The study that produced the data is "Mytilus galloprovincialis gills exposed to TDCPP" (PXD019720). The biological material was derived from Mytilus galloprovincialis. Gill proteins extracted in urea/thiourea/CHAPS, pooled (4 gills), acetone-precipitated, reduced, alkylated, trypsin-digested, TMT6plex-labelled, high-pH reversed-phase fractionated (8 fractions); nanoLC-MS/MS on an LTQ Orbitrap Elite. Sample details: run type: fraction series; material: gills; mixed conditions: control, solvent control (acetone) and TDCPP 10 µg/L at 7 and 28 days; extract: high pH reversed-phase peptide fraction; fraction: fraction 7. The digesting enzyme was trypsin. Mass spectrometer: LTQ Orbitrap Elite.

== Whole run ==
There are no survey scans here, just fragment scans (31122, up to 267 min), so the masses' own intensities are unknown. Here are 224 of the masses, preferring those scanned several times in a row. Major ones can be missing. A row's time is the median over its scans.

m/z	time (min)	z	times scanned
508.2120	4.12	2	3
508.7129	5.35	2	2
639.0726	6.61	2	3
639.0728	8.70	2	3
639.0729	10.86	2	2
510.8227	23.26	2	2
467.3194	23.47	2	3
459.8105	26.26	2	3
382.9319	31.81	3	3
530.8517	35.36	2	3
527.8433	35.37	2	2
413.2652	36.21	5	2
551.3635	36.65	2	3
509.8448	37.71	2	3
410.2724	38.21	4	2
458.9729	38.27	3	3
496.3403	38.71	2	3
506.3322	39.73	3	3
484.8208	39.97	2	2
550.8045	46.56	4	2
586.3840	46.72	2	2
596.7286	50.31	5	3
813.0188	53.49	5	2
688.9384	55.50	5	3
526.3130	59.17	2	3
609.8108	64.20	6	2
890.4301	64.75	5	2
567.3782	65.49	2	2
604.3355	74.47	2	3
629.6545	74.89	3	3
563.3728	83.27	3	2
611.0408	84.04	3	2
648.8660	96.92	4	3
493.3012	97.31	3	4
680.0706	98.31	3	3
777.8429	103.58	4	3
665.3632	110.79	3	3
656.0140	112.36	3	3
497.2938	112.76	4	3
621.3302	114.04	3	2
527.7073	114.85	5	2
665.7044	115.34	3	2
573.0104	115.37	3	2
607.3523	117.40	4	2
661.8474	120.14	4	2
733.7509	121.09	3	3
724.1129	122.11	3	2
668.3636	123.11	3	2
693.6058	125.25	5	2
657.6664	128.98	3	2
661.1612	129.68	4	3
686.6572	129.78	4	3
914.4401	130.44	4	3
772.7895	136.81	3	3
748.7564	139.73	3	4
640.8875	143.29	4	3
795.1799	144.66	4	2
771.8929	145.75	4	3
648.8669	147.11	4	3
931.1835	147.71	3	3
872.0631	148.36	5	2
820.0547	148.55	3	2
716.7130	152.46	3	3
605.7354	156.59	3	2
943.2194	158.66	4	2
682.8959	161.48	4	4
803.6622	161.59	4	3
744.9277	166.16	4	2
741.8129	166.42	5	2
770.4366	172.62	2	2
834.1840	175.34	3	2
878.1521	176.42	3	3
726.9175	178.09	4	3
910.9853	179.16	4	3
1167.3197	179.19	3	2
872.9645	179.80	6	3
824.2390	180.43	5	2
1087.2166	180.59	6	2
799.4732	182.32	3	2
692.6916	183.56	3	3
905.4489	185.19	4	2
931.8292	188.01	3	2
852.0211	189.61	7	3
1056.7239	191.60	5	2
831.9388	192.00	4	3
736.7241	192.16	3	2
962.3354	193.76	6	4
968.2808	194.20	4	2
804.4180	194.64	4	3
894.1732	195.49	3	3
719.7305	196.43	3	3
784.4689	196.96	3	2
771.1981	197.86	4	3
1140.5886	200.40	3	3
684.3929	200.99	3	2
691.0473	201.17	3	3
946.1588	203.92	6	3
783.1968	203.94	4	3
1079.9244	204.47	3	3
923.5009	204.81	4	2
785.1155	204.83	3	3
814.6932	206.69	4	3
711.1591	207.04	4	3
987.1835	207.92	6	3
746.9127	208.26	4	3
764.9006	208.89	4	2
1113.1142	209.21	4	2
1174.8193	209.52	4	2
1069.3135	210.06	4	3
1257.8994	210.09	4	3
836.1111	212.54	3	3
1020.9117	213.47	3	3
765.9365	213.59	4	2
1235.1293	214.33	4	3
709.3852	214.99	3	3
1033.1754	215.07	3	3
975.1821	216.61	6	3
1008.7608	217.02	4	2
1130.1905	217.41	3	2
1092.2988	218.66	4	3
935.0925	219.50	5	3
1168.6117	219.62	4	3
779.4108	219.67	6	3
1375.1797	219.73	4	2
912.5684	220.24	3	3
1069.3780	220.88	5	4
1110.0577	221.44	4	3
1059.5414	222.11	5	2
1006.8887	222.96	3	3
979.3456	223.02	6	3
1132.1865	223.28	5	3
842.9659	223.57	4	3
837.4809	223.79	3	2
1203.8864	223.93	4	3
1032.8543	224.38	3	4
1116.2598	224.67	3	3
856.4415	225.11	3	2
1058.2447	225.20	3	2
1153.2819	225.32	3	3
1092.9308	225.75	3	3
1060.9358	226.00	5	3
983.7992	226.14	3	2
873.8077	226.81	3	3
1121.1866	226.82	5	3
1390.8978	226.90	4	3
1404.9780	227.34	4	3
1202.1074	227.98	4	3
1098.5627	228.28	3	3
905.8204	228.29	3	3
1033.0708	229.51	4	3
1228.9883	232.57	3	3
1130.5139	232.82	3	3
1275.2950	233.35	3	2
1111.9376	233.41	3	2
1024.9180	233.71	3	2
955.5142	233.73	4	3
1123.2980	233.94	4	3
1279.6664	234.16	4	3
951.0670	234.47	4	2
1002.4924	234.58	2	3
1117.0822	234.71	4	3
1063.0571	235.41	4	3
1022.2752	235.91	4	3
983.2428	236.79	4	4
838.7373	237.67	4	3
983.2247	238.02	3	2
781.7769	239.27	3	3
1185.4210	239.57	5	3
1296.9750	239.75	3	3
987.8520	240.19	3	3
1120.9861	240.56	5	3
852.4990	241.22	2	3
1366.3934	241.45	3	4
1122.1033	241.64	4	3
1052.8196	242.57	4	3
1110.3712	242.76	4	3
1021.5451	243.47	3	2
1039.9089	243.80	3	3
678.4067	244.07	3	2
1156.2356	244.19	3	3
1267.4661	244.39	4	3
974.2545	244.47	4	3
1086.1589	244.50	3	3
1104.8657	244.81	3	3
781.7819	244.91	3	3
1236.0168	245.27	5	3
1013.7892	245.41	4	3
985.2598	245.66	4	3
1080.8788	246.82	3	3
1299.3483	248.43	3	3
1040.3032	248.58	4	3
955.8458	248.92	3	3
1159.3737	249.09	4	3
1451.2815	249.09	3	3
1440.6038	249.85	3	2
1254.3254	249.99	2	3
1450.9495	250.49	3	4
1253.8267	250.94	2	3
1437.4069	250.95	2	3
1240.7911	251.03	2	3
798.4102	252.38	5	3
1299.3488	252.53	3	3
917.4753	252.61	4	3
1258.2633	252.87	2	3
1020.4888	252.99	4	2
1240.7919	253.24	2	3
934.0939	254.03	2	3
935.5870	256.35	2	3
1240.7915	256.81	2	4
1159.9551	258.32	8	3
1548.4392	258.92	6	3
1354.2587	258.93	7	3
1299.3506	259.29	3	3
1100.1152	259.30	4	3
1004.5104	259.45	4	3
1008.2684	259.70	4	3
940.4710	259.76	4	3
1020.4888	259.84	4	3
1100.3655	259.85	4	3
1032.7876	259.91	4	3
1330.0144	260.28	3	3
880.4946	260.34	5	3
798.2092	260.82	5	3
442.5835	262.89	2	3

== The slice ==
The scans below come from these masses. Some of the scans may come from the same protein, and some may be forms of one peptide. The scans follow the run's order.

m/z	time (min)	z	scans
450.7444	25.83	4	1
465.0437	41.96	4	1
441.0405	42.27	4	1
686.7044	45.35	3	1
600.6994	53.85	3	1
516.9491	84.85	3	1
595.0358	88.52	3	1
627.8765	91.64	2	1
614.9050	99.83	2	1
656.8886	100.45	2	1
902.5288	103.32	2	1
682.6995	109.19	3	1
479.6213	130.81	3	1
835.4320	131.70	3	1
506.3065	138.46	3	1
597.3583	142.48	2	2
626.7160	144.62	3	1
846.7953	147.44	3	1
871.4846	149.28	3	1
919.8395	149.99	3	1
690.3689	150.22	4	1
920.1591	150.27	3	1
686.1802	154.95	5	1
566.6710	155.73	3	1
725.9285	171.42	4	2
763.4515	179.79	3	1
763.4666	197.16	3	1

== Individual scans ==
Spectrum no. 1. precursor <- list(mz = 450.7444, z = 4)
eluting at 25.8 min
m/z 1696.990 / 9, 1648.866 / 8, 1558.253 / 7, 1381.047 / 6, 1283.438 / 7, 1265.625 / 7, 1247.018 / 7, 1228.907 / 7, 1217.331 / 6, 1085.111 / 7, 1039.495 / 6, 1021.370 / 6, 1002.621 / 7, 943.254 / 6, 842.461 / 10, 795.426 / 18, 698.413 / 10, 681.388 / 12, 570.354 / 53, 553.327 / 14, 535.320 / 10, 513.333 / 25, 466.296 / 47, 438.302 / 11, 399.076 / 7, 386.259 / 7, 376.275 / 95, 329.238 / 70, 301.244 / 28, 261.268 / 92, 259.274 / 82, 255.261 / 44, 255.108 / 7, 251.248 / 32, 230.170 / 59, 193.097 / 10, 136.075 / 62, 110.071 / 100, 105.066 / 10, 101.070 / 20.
Identified fragments: 101.070 = imm Q, 110.071 = imm H, 136.075 = imm Y, 230.170 = cleaved tag, 301.244 = a1, 329.238 = b1, 376.275 = y1, 438.302 = a2, 466.296 = b2, 513.333 = y2, 535.320 = b3-18, 553.327 = b3, 570.354 = y3, 681.388 = b4, 698.413 = y4, 795.426 = b6, 842.461 = y6
Ranking:
* (tmt)-VHSQGGYGSQGHK(tmt), near certain, 99%

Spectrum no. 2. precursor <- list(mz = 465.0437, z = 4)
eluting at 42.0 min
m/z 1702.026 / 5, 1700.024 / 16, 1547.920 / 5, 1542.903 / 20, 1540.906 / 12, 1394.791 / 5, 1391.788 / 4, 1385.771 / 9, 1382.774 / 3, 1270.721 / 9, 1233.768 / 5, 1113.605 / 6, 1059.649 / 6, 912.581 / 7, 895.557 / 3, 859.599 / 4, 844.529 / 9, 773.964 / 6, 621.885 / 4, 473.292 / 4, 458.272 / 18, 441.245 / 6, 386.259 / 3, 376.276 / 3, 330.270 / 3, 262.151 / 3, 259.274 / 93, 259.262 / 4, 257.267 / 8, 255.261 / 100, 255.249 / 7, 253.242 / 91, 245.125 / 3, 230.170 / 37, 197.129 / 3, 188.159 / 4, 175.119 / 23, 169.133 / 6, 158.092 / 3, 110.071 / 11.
Identified fragments: 158.092 = y1-17, 175.119 = y1, 230.170 = cleaved tag, 245.125 = y2-17, 262.151 = y2, 441.245 = y4-17, 458.272 = y4, 473.292 = b5^2+, 844.529 = b4, 895.557 = y6-17, 912.581 = y6, 1270.721 = y10
Ranking:
* (tmt)-K(tmt)AGETPK(tmt)PVSR, near certain, 99%

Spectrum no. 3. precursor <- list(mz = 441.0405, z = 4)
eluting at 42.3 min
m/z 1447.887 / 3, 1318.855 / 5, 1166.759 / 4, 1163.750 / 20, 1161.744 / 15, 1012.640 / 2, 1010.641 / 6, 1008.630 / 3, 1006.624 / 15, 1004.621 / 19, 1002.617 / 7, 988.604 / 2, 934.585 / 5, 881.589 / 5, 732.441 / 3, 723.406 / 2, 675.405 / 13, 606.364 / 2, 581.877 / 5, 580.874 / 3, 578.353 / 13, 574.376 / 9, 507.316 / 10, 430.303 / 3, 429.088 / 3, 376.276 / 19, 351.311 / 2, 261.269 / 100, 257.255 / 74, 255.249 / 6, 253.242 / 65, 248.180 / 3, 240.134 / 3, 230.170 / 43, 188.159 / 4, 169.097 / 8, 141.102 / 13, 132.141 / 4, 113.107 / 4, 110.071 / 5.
Identified fragments: 230.170 = cleaved tag, 376.276 = y1, 574.376 = y3
Ranking:
* (tmt)-EK(tmt)GGK(tmt)TPK(tmt), toss-up, 40%
* anything else, toss-up, 60%

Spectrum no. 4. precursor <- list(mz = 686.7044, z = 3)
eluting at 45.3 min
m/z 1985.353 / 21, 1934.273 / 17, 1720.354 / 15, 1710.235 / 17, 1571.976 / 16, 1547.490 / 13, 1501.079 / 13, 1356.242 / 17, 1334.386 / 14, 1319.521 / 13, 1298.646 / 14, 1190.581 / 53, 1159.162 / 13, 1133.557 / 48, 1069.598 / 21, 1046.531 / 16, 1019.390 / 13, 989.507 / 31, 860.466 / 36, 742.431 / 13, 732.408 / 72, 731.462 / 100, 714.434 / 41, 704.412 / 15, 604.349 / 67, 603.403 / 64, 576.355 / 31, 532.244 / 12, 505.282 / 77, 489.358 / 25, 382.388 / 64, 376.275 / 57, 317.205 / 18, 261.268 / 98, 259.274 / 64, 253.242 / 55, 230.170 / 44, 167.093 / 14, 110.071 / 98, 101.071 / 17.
Identified fragments: 101.071 = imm Q, 110.071 = imm H, 230.170 = cleaved tag, 317.205 = b1, 376.275 = y1, 489.358 = y2, 505.282 = b3, 576.355 = a4, 603.403 = y3, 604.349 = b4, 704.412 = a5, 714.434 = y4-17, 731.462 = y4, 732.408 = b5, 860.466 = b6, 989.507 = b7, 1046.531 = b8, 1069.598 = y8, 1133.557 = b9, 1190.581 = b10
Ranking:
* (tmt)-SSTVQQEGSGHQNIK(tmt), near certain, 99%

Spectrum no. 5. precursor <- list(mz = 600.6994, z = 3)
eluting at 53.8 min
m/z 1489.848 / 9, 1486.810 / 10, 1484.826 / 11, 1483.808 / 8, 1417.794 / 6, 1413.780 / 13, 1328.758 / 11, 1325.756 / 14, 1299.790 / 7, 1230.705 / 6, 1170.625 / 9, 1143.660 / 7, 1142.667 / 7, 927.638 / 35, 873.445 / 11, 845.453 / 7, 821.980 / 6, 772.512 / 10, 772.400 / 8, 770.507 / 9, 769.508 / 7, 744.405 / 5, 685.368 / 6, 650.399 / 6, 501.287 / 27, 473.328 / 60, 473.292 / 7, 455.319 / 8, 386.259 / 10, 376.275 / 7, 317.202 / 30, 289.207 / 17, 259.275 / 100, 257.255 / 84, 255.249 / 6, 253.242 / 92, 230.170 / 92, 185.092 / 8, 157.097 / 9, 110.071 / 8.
Identified fragments: 230.170 = cleaved tag, 289.207 = a1, 317.202 = b1, 376.275 = y1, 386.259 = a2, 455.319 = y2-18, 473.292 = a3, 473.328 = y2, 501.287 = b3, 650.399 = y8^2+, 685.368 = b5, 744.405 = a6, 772.400 = b6, 845.453 = a7, 873.445 = b7, 927.638 = y4, 1299.790 = y8
Ranking:
* (tmt)-SPSPSSTPK(tmt)PK(tmt), near certain, 99%

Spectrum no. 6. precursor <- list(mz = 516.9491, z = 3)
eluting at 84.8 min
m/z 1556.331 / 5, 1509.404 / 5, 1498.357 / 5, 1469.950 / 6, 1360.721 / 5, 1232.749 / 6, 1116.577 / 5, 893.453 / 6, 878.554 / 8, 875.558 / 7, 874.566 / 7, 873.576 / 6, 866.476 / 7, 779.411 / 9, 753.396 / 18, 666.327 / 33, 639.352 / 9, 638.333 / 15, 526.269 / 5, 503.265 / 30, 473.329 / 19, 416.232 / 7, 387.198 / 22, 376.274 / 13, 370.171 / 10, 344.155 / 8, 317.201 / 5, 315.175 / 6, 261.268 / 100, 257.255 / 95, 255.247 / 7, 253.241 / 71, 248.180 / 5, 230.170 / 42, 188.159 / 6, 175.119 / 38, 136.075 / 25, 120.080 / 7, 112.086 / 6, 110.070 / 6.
Identified fragments: 112.086 = imm R-17, 136.075 = imm Y, 175.119 = y1, 230.170 = cleaved tag, 370.171 = y3-17, 387.198 = y3, 416.232 = b2, 503.265 = b3, 526.269 = y4-17, 638.333 = a4, 639.352 = y5-17, 666.327 = b4, 753.396 = y6-17, 779.411 = b5, 866.476 = y7-17, 893.453 = b6, 1116.577 = y9-17
Ranking:
* (tmt)-GESYLNLRPDR, near certain, 99%

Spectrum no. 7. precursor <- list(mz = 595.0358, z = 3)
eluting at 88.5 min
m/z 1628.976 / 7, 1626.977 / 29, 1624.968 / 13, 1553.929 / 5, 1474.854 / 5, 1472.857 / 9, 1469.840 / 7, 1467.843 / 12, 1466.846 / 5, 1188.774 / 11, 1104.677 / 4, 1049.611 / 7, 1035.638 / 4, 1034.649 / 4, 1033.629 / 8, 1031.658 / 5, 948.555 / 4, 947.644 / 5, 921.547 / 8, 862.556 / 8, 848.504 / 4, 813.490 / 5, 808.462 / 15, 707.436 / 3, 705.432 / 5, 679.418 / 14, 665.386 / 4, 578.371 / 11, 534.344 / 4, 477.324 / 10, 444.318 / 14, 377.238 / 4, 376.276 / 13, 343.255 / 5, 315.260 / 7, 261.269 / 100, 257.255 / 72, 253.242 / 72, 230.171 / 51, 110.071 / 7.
Identified fragments: 230.171 = cleaved tag, 376.276 = y1, 377.238 = b1, 477.324 = y2, 578.371 = y3, 679.418 = y4, 808.462 = y5, 862.556 = b3, 921.547 = y6, 1049.611 = y7, 1104.677 = b5
Ranking:
* (tmt)-FK(tmt)QIETTTK(tmt), near certain, 99%

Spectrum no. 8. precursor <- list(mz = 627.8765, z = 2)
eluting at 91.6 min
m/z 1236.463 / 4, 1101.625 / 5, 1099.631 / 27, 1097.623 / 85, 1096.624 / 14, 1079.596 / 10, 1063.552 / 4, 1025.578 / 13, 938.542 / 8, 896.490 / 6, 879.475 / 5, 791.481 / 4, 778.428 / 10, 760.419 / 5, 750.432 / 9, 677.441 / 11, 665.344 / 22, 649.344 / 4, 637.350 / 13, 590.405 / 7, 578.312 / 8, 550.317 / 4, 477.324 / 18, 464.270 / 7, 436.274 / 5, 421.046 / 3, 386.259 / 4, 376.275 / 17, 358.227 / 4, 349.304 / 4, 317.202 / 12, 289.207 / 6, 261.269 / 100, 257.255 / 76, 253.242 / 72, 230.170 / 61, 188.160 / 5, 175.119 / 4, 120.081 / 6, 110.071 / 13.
Identified fragments: 120.081 = imm F, 230.170 = cleaved tag, 289.207 = a1, 317.202 = b1, 376.275 = y1, 436.274 = a2, 464.270 = b2, 477.324 = y2, 550.317 = a3, 578.312 = b3, 590.405 = y3, 637.350 = a4, 665.344 = b4, 677.441 = y4, 750.432 = a5, 760.419 = b5-18, 778.428 = b5, 791.481 = y5, 879.475 = b6, 938.542 = y6
Ranking:
* (tmt)-SFNSITK(tmt), near certain, 99%

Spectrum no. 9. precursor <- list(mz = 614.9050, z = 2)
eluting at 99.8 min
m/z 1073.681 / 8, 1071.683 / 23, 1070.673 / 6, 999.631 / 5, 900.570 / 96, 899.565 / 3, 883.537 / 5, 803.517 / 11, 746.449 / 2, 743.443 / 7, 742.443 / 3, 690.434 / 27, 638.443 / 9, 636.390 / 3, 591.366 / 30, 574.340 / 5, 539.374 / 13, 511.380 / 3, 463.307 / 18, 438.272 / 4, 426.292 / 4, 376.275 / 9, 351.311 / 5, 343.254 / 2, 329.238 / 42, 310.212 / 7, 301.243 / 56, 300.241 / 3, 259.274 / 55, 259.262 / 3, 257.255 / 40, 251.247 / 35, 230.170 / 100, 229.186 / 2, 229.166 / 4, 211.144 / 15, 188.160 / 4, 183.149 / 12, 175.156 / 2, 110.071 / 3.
Identified fragments: 183.149 = internal PL-28, 211.144 = internal PL, 230.170 = cleaved tag, 301.243 = a1, 310.212 = internal PLV, 329.238 = b1, 376.275 = y1, 426.292 = b2, 438.272 = internal PLVQ, 463.307 = y2, 511.380 = a3, 539.374 = b3, 574.340 = y3-17, 591.366 = y3, 638.443 = b4, 690.434 = y4, 803.517 = y5, 883.537 = y6-17, 900.570 = y6
Ranking:
* (tmt)-VPLVQSK(tmt), near certain, 99%

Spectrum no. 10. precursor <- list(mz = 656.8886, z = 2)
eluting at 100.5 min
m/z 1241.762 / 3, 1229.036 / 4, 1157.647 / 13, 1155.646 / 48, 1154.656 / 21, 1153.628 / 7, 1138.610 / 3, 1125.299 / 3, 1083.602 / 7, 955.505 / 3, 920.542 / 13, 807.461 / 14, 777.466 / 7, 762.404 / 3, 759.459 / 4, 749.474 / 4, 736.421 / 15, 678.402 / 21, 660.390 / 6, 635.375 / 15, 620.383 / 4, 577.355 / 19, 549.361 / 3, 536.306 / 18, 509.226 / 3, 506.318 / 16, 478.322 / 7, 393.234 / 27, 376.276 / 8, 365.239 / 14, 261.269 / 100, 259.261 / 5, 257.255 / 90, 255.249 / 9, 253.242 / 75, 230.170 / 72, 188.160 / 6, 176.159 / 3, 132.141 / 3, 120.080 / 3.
Identified fragments: 230.170 = cleaved tag, 365.239 = a1, 376.276 = y1, 393.234 = b1, 478.322 = a2, 506.318 = b2, 536.306 = y2, 549.361 = a3, 577.355 = b3, 635.375 = y3, 660.390 = b4-18, 678.402 = b4, 736.421 = y4, 749.474 = a5, 759.459 = b5-18, 777.466 = b5, 807.461 = y5, 920.542 = y6
Ranking:
* (tmt)-YLATVC(cam)K(tmt), near certain, 99%

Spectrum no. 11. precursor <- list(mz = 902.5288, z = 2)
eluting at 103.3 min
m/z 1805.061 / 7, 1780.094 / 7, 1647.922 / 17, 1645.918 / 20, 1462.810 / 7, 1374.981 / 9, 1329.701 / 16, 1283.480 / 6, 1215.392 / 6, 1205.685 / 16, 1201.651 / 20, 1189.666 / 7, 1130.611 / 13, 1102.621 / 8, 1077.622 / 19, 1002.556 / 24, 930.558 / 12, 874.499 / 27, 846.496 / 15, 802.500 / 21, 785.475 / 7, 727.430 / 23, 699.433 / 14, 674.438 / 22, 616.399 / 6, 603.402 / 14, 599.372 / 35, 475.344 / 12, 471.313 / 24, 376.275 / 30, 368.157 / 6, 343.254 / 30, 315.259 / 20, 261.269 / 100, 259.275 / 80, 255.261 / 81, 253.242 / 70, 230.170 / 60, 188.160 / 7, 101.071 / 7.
Identified fragments: 101.071 = imm Q, 230.170 = cleaved tag, 315.259 = a1, 343.254 = b1, 376.275 = y1, 471.313 = b2, 475.344 = y2, 599.372 = b3, 603.402 = y3, 674.438 = y4, 699.433 = a4, 727.430 = b4, 785.475 = y5-17, 802.500 = y5, 874.499 = b5, 930.558 = y6, 1002.556 = b6, 1077.622 = y7, 1102.621 = a7, 1130.611 = b7, 1201.651 = b8, 1205.685 = y8, 1329.701 = b9
Ranking:
* (tmt)-LQQQFQQAQVK(tmt), near certain, 99%

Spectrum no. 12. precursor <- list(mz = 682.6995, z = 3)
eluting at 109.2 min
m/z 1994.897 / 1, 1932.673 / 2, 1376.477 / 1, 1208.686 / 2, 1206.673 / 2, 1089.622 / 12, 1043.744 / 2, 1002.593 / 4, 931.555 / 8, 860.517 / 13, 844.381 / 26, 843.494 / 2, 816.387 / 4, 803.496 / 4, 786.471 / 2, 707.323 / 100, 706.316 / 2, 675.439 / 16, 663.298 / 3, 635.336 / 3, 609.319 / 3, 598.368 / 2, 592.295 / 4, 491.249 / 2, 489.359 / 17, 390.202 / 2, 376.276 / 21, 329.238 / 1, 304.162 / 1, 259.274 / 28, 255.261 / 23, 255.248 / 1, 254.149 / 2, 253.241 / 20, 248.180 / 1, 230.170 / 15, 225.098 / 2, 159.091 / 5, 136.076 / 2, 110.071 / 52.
Identified fragments: 110.071 = imm H, 159.091 = imm W, 230.170 = cleaved tag, 376.276 = y1, 390.202 = b1, 489.359 = y2, 491.249 = b2, 592.295 = b3, 675.439 = y3, 707.323 = b4, 786.471 = y4-17, 803.496 = y4, 816.387 = a5, 843.494 = y5-17, 844.381 = b5, 860.517 = y5, 931.555 = y6, 1002.593 = y7, 1089.622 = y8
Ranking:
* (tmt)-C(cam)TTDHISAAGQWLK(tmt), near certain, 99%

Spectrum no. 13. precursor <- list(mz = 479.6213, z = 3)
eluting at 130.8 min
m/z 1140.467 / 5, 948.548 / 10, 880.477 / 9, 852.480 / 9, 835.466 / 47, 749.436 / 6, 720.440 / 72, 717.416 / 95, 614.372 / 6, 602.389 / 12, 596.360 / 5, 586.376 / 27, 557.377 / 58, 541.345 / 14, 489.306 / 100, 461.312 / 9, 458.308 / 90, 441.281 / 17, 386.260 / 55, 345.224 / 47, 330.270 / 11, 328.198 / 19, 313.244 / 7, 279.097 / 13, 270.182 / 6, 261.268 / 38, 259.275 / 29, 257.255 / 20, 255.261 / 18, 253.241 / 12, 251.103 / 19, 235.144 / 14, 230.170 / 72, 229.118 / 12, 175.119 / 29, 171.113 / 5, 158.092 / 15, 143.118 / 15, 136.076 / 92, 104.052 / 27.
Identified fragments: 104.052 = imm M, 136.076 = imm Y, 143.118 = internal LG-28, 158.092 = y1-17, 171.113 = internal LG, 175.119 = y1, 229.118 = internal LD, 230.170 = cleaved tag, 251.103 = internal DY-28, 270.182 = internal VLG, 279.097 = internal DY, 328.198 = y3-17, 345.224 = y3, 441.281 = y4-17, 458.308 = y4, 461.312 = a2, 489.306 = b2, 557.377 = y5, 586.376 = internal K(tmt)LD, 602.389 = b3, 717.416 = b4, 720.440 = y6, 749.436 = internal K(tmt)LDY, 835.466 = y7, 852.480 = a5, 880.477 = b5, 948.548 = y8
Ranking:
* MK(tmt)LDYVLGLR, near certain, 99%

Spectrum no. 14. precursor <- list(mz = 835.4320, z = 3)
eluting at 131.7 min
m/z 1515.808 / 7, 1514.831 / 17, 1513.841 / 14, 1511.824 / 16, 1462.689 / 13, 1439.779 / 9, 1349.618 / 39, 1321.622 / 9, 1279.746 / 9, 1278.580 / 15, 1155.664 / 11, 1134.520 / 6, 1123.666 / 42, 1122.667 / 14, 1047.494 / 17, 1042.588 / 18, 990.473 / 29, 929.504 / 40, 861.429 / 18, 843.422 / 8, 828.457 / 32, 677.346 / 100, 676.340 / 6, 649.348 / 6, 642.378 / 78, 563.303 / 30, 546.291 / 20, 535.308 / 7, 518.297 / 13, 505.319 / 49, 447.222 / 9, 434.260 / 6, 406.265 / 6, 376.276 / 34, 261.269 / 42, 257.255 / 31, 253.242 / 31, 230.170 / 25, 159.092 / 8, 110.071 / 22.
Identified fragments: 110.071 = imm H, 159.092 = imm W, 230.170 = cleaved tag, 376.276 = y1, 406.265 = a2, 434.260 = b2, 505.319 = y2, 535.308 = a3, 563.303 = b3, 642.378 = y3, 649.348 = a4, 677.346 = b4, 828.457 = y4, 843.422 = b6-18, 861.429 = b6, 929.504 = y5, 990.473 = b7, 1042.588 = y6, 1047.494 = b8, 1134.520 = b9, 1155.664 = y7, 1278.580 = b11, 1321.622 = a12, 1349.618 = b12, 1439.779 = y11-18, 1462.689 = b13
Ranking:
* (tmt)-GFENPSEGSSGALLTWHEK(tmt), near certain, 99%

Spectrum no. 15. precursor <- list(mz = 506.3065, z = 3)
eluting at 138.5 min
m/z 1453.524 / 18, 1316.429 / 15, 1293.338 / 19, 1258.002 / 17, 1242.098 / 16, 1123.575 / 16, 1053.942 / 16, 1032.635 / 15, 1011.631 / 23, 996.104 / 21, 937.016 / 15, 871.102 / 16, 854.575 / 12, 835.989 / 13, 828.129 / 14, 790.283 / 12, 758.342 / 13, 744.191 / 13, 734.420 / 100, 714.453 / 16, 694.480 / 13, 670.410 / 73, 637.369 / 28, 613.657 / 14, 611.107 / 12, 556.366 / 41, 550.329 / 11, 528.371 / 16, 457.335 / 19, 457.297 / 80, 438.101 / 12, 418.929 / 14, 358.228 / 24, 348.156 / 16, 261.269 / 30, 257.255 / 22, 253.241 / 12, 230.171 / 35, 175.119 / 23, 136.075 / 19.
Identified fragments: 136.075 = imm Y, 175.119 = y1, 230.171 = cleaved tag, 348.156 = internal PSY, 358.228 = b1, 457.297 = b2, 528.371 = a3, 550.329 = y4, 556.366 = b3, 637.369 = y5, 670.410 = b4, 734.420 = y6
Ranking:
* (tmt)-QVVNIPSYIVR, near certain, 99%

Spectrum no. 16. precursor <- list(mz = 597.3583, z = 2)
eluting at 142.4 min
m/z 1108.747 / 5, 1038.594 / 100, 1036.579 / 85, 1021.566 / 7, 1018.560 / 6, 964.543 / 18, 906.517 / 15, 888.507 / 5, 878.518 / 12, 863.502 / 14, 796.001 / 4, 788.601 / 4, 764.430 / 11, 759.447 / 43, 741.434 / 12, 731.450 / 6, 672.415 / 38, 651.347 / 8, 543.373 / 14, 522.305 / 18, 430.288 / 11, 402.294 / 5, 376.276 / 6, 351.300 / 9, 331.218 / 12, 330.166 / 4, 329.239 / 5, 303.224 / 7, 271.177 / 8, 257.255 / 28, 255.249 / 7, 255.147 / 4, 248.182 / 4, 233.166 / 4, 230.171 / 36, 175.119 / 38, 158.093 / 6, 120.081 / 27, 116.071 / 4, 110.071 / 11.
Identified fragments: 120.081 = imm F, 158.093 = y1-17, 175.119 = y1, 230.171 = cleaved tag, 271.177 = y2-17, 329.239 = b1, 402.294 = a2, 430.288 = b2, 522.305 = y4, 543.373 = b3, 651.347 = y5, 672.415 = b4, 764.430 = y6, 878.518 = a6, 888.507 = b6-18, 906.517 = b6
Ranking:
* (tmt)-VTLEFSLR, near certain, 99%

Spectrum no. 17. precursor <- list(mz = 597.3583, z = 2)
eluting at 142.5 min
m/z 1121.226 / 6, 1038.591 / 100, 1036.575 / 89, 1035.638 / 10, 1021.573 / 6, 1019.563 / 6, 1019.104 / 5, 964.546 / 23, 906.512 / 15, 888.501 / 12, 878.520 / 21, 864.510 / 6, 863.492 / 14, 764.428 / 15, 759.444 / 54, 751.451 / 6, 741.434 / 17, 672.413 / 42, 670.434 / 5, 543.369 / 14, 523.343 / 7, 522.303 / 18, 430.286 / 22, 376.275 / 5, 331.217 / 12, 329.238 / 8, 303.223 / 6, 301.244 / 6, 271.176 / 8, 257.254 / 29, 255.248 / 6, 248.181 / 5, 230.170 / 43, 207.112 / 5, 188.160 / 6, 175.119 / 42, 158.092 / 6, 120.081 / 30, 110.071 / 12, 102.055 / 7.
The same precursor as scan 16 and at about the same time. Recurring here: scan 16's b1, b2, b3, b4, b6, y1, y4 and y6.
Identified fragments: 102.055 = imm E, 120.081 = imm F, 158.092 = y1-17, 175.119 = y1, 230.170 = cleaved tag, 271.176 = y2-17, 301.244 = a1, 329.238 = b1, 430.286 = b2, 522.303 = y4, 543.369 = b3, 672.413 = b4, 764.428 = y6, 878.520 = a6, 888.501 = b6-18, 906.512 = b6
Ranking:
* (tmt)-VTLEFSLR, near certain, 98%

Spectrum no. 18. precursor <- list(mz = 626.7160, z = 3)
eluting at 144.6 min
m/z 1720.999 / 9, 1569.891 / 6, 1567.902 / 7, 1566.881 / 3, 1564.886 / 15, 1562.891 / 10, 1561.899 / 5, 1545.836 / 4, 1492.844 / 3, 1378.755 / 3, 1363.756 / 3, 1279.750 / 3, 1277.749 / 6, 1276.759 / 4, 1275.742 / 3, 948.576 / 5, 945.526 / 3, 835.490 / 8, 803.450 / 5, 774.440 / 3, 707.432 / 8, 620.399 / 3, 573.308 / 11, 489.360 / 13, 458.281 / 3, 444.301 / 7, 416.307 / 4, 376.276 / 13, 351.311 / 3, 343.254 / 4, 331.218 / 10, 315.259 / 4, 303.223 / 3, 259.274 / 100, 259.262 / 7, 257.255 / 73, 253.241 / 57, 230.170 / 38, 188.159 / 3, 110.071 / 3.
Identified fragments: 230.170 = cleaved tag, 315.259 = a1, 343.254 = b1, 376.276 = y1, 458.281 = b2, 489.360 = y2, 573.308 = b3, 620.399 = y3, 707.432 = y4, 835.490 = y5, 948.576 = y6
Ranking:
* (tmt)-IDDK(tmt)IQSMLK(tmt), near certain, 99%

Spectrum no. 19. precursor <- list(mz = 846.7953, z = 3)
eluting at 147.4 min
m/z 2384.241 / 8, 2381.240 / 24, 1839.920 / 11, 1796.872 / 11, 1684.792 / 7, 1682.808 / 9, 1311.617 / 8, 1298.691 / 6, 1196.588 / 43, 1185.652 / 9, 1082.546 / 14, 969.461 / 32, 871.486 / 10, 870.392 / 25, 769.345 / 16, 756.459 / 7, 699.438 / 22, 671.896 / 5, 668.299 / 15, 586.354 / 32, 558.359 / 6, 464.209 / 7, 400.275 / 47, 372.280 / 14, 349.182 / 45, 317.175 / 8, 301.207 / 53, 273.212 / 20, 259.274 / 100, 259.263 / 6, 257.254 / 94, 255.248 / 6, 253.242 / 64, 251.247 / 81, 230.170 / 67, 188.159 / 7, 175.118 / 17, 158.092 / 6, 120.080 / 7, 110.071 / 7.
Identified fragments: 120.080 = imm F, 158.092 = y1-17, 175.118 = y1, 230.170 = cleaved tag, 273.212 = a1, 301.207 = b1, 349.182 = y3, 372.280 = a2, 400.275 = b2, 464.209 = y4, 558.359 = a3, 586.354 = b3, 668.299 = y6, 671.896 = b8^2+, 699.438 = b4, 756.459 = b5, 769.345 = y7, 870.392 = y8, 969.461 = y9, 1082.546 = y10, 1196.588 = y11, 1311.617 = y12
Ranking:
* (tmt)-AVWLGNK(tmt)DNIVTTGFDSSR, near certain, 99%

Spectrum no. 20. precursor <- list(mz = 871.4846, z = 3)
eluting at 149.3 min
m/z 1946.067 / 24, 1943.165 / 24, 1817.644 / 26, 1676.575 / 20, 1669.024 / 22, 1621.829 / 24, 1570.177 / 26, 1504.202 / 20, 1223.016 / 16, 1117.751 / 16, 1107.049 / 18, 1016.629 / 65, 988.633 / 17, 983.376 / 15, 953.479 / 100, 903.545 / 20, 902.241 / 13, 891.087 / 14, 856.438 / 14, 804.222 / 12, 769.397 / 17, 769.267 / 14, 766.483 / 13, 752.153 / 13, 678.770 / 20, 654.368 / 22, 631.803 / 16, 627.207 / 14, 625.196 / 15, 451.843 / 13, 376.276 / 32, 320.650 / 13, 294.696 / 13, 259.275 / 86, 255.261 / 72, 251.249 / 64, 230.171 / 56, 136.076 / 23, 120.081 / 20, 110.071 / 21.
Identified fragments: 120.081 = imm F, 136.076 = imm Y, 230.171 = cleaved tag, 376.276 = y1, 654.368 = y3, 769.397 = y4, 856.438 = y5, 903.545 = b4, 953.479 = y6, 988.633 = a5, 1016.629 = b5
Ranking:
* (tmt)-K(tmt)QGMLPLTFANPSDYDK(tmt), very likely, 90%

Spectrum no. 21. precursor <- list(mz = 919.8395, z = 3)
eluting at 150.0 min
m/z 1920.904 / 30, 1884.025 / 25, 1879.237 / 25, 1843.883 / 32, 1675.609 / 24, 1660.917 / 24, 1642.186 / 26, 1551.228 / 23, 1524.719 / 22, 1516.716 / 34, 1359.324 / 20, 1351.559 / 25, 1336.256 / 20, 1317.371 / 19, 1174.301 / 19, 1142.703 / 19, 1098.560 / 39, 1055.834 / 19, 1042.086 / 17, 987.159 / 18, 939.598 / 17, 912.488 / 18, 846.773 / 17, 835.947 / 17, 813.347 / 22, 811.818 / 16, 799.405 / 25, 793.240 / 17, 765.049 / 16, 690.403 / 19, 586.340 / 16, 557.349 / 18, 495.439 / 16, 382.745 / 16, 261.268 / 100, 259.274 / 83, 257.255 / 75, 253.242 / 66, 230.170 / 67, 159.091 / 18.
Identified fragments: 159.091 = imm W, 230.170 = cleaved tag, 557.349 = b3, 799.405 = y8, 912.488 = y9, 1098.560 = y10, 1516.716 = y14, 1843.883 = y17
Ranking:
* (tmt)-VIDK(tmt)PVMTSTEWLSGANTPPR, very likely, 90%

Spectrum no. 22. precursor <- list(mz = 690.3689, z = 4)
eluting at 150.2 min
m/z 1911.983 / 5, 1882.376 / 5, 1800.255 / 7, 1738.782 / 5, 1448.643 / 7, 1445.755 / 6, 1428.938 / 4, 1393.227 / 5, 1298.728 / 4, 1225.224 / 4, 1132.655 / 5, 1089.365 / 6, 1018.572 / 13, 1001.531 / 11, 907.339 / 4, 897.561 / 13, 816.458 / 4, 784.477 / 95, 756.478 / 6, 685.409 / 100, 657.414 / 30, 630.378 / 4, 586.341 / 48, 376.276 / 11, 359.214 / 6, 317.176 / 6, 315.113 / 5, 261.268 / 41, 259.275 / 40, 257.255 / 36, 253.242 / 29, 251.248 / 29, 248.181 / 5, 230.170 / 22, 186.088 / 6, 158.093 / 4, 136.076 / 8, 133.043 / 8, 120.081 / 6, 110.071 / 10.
Identified fragments: 133.043 = imm C(cam), 158.093 = internal AN-28, 186.088 = internal AN, 230.170 = cleaved tag, 315.113 = internal C(cam)GP, 359.214 = b1, 376.276 = y1, 586.341 = b4, 630.378 = y3-17, 657.414 = a5, 685.409 = b5, 756.478 = a6, 784.477 = b6, 816.458 = y4-17, 897.561 = b7, 1001.531 = y6-17, 1018.572 = y6, 1445.755 = y10
Ranking:
* (tmt)-EIGGVVLANAC(cam)GPC(cam)IGQWDRK(tmt), very likely, 90%

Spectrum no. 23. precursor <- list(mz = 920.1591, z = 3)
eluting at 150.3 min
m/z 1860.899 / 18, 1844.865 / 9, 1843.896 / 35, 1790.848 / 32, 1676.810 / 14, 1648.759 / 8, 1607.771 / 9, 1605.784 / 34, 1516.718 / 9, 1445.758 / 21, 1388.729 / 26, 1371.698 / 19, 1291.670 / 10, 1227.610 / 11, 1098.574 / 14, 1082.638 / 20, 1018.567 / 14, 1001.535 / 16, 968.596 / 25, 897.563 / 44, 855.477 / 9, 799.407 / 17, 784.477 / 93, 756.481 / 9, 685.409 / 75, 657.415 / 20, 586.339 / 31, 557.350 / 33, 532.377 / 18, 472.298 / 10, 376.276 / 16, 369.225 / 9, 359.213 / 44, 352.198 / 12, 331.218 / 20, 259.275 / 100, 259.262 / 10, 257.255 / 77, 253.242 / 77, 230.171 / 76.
Same neutral mass as scan 22, in a different charge state and at about the same time. The peaks in common include that scan's b1, b4, b5, b6, b7, y1, y6 and y10.
Identified fragments: 230.171 = cleaved tag, 331.218 = a1, 359.213 = b1, 376.276 = y1, 472.298 = b2, 532.377 = y2, 586.339 = b4, 657.415 = a5, 685.409 = b5, 756.481 = a6, 784.477 = b6, 897.563 = b7, 968.596 = b8, 1001.535 = y6-17, 1018.567 = y6, 1082.638 = b9, 1291.670 = y8, 1371.698 = y9-17, 1388.729 = y9, 1445.758 = y10, 1605.784 = y11, 1676.810 = y12, 1790.848 = y13, 1843.896 = y14-18, 1844.865 = y14-17
Ranking:
* (tmt)-EIGGVVLANAC(cam)GPC(cam)IGQWDRK(tmt), near certain, 99%

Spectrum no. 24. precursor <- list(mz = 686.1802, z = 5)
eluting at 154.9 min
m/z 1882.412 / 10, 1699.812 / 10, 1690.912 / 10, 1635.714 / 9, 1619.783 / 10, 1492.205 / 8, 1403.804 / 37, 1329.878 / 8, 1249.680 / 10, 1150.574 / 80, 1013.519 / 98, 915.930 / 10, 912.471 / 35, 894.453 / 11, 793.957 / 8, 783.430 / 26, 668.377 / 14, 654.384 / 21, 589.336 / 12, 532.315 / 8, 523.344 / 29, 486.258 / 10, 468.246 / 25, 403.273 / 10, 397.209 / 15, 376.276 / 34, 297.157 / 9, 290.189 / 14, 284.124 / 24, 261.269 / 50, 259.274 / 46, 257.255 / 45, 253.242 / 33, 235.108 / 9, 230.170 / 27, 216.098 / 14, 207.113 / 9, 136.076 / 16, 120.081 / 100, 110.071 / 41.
Identified fragments: 110.071 = imm H, 120.081 = imm F, 136.076 = imm Y, 207.113 = internal SF-28, 216.098 = internal TN, 230.170 = cleaved tag, 235.108 = internal SF, 376.276 = y1, 523.344 = y2, 654.384 = y3, 783.430 = y4, 793.957 = b10-17^2+, 894.453 = y5-18, 912.471 = y5, 1013.519 = y6, 1150.574 = y7, 1403.804 = b8
Ranking:
* (tmt)-RK(tmt)PVEGYDISFLVTNVHTEEMFK(tmt), very likely, 90%

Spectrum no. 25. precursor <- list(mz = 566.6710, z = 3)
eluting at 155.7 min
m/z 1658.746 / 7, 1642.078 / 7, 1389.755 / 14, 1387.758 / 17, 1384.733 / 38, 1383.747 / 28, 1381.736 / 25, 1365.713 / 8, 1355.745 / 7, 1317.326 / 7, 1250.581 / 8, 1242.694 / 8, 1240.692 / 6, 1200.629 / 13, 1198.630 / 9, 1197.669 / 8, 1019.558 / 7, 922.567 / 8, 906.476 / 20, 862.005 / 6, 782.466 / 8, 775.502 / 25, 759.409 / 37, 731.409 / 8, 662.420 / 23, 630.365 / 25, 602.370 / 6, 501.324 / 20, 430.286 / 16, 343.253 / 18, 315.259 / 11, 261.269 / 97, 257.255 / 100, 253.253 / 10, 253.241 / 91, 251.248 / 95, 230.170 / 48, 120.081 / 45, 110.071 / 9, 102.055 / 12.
Identified fragments: 102.055 = imm E, 120.081 = imm F, 230.170 = cleaved tag, 315.259 = a1, 343.253 = b1, 430.286 = b2, 501.324 = b3, 602.370 = a4, 630.365 = b4, 662.420 = y3-17, 731.409 = a5, 759.409 = b5, 775.502 = y4-17, 906.476 = b6, 922.567 = y5-17, 1019.558 = b7, 1197.669 = y7, 1355.745 = y9
Ranking:
* (tmt)-LSAEEFLK(tmt)RF, near certain, 99%

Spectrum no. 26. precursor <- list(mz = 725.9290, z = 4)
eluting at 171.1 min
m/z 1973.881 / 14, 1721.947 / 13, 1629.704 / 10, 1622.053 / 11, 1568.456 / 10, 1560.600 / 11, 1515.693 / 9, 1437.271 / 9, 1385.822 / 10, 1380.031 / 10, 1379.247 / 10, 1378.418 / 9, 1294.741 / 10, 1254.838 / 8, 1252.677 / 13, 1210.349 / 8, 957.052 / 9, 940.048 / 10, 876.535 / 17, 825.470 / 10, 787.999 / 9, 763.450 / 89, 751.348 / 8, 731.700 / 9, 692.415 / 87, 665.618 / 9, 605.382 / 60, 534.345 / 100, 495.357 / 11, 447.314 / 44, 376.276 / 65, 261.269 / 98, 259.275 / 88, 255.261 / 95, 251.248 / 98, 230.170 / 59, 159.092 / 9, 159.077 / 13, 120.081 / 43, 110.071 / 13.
Identified fragments: 120.081 = imm F, 159.077 = internal AS, 230.170 = cleaved tag, 376.276 = y1, 447.314 = y2, 534.345 = y3, 605.382 = y4, 692.415 = y5, 763.450 = y6, 876.535 = y7
Ranking:
* (tmt)-AK(tmt)DINK(tmt)EVYEFLASASAK(tmt), very likely, 90%

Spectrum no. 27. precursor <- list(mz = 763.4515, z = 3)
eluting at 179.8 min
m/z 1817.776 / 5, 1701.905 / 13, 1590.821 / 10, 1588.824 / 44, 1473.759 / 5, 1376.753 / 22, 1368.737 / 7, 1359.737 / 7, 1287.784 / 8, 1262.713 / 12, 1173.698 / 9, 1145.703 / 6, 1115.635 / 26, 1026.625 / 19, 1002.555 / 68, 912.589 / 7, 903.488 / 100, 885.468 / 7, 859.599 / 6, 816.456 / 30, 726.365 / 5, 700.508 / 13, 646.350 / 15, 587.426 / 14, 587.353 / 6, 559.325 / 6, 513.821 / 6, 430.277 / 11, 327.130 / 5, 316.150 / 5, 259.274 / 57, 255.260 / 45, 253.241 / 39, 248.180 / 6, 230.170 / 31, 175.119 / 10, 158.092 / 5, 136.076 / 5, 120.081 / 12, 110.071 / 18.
Identified fragments: 120.081 = imm F, 158.092 = y1-17, 175.119 = y1, 230.170 = cleaved tag, 316.150 = internal SEV, 327.130 = internal PDN, 430.277 = y4, 513.821 = b5^2+, 559.325 = y5, 587.353 = b6^2+, 587.426 = b1, 646.350 = y6, 700.508 = b2, 816.456 = y8, 885.468 = y9-18, 903.488 = y9, 912.589 = b4, 1002.555 = y10, 1026.625 = b5, 1115.635 = y11, 1145.703 = a6, 1173.698 = b6, 1262.713 = y12, 1359.737 = y13-17, 1376.753 = y13, 1473.759 = y14-18, 1588.824 = y15, 1701.905 = y16
Ranking:
* (tmt)-K(tmt)LPDNFLVSGLSEVVGR, near certain, 99%

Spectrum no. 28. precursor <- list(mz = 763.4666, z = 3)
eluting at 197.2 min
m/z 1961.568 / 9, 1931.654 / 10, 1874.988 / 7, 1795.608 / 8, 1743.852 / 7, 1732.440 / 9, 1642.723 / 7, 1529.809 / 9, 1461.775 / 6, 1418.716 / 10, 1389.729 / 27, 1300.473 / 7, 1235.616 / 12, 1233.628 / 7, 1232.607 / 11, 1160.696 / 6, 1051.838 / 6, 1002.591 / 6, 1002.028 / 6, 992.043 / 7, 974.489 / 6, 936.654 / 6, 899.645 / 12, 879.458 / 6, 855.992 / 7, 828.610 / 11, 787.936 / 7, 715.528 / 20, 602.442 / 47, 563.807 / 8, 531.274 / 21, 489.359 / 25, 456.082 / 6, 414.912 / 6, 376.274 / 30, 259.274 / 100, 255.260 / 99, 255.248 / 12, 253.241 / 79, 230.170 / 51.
Identified fragments: 230.170 = cleaved tag, 376.274 = y1, 489.359 = y2, 531.274 = b2, 602.442 = y3, 715.528 = y4, 828.610 = y5, 899.645 = y6, 1389.729 = b8
Ranking:
* (tmt)-WDGK(tmt)DITDALILIK(tmt), near certain, 99%

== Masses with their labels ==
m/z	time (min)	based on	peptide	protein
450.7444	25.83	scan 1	(tmt)-VHSQGGYGSQGHK(tmt)	phenylalanine--tRNA ligase (A0A8B6EBF2)
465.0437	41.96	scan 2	(tmt)-K(tmt)AGETPK(tmt)PVSR	LIM zinc-binding domain-containing protein (A0A8B6GV25)
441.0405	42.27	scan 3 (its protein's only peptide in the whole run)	(tmt)-EK(tmt)GGK(tmt)TPK(tmt) (only a guess)	Uncharacterized protein (A0A8B6H215), if the peptide is right (rests on one peptide)
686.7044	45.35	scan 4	(tmt)-SSTVQQEGSGHQNIK(tmt)	Coronin (A0A8B6CM73)
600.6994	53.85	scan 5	(tmt)-SPSPSSTPK(tmt)PK(tmt)	LIM zinc-binding domain-containing protein (A0A8B6GV25)
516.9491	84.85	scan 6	(tmt)-GESYLNLRPDR	Aconitate hydratase, mitochondrial (A0A8B6CGZ3)
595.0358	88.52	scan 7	(tmt)-FK(tmt)QIETTTK(tmt)	LIM zinc-binding domain-containing protein (A0A8B6GV25)
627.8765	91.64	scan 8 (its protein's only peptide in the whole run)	(tmt)-SFNSITK(tmt)	AB hydrolase-1 domain-containing protein (A0A8B6CGV0) (rests on one peptide)
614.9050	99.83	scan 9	(tmt)-VPLVQSK(tmt)	Small ribosomal subunit protein uS4 (A0A8B6H5I1)
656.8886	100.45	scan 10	(tmt)-YLATVC(cam)K(tmt)	Coronin (A0A8B6CM73)
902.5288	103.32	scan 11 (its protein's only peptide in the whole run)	(tmt)-LQQQFQQAQVK(tmt)	Prefoldin 6 subunit (A0A3R5Q1M5) (rests on one peptide)
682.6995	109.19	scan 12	(tmt)-C(cam)TTDHISAAGQWLK(tmt)	Aconitate hydratase, mitochondrial (A0A8B6CGZ3)
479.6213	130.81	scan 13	MK(tmt)LDYVLGLR	Small ribosomal subunit protein uS4 (A0A8B6H5I1)
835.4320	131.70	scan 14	(tmt)-GFENPSEGSSGALLTWHEK(tmt)	Actin-related protein 2/3 complex subunit 5 (A0A8B6DAL8)
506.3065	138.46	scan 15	(tmt)-QVVNIPSYIVR	Small ribosomal subunit protein uS4 (A0A8B6H5I1)
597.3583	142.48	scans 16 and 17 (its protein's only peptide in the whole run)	(tmt)-VTLEFSLR	Integrase catalytic domain-containing protein (A0A8B6CXB1) (rests on one peptide)
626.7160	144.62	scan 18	(tmt)-IDDK(tmt)IQSMLK(tmt)	phenylalanine--tRNA ligase (A0A8B6EBF2)
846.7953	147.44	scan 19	(tmt)-AVWLGNK(tmt)DNIVTTGFDSSR	Coronin (A0A8B6CM73)
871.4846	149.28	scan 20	(tmt)-K(tmt)QGMLPLTFANPSDYDK(tmt)	Aconitate hydratase, mitochondrial (A0A8B6CGZ3)
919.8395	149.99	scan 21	(tmt)-VIDK(tmt)PVMTSTEWLSGANTPPR	Coronin (A0A8B6CM73)
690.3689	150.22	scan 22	(tmt)-EIGGVVLANAC(cam)GPC(cam)IGQWDRK(tmt)	Aconitate hydratase, mitochondrial (A0A8B6CGZ3)
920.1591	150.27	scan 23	(tmt)-EIGGVVLANAC(cam)GPC(cam)IGQWDRK(tmt)	Aconitate hydratase, mitochondrial (A0A8B6CGZ3)
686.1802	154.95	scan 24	(tmt)-RK(tmt)PVEGYDISFLVTNVHTEEMFK(tmt)	Actin-related protein 2/3 complex subunit 4 (A0A8B6DGJ7)
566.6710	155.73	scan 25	(tmt)-LSAEEFLK(tmt)RF	Actin-related protein 2/3 complex subunit 4 (A0A8B6DGJ7)
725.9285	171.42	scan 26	(tmt)-AK(tmt)DINK(tmt)EVYEFLASASAK(tmt)	Aconitate hydratase, mitochondrial (A0A8B6CGZ3)
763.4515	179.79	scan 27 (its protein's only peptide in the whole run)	(tmt)-K(tmt)LPDNFLVSGLSEVVGR	Uncharacterized protein (A0A8B6ELP0) (rests on one peptide)
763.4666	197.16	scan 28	(tmt)-WDGK(tmt)DITDALILIK(tmt)	Aconitate hydratase, mitochondrial (A0A8B6CGZ3)

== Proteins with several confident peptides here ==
- Scans 1 and 18: 2 peptides of phenylalanine--tRNA ligase (MGAL_10B027960, A0A8B6EBF2). These scans cover residues 126-135 and 295-307 of its 496 residues.
- Scans 2, 5 and 7: 3 peptides of LIM zinc-binding domain-containing protein (MGAL_10B005440, A0A8B6GV25). These scans cover residues 110-118, 325-335 and 577-587 of its 700 residues.
- Scans 4, 10, 19 and 21: 4 peptides of Coronin (MGAL_10B069453, A0A8B6CM73). These scans cover residues 208-222, 226-244, 693-699 and 874-894 of its 968 residues.
- Scans 6, 12, 20, 22, 23, 26 and 28: 6 peptides of Aconitate hydratase, mitochondrial (MGAL_10B008954, A0A8B6CGZ3). These scans cover residues 87-97, 145-162, 440-460, 576-589, 594-607 and 703-719 of its 782 residues.
- Scans 9, 13 and 15: 3 peptides of Small ribosomal subunit protein uS4 (MGAL_10B044863, A0A8B6H5I1). These scans cover residues 4-10, 91-100 and 139-149 of its 190 residues.
- Scans 24 and 25: 2 peptides of Actin-related protein 2/3 complex subunit 4 (MGAL_10B047496, A0A8B6DGJ7). These scans cover residues 111-133 and 164-173 of its 173 residues.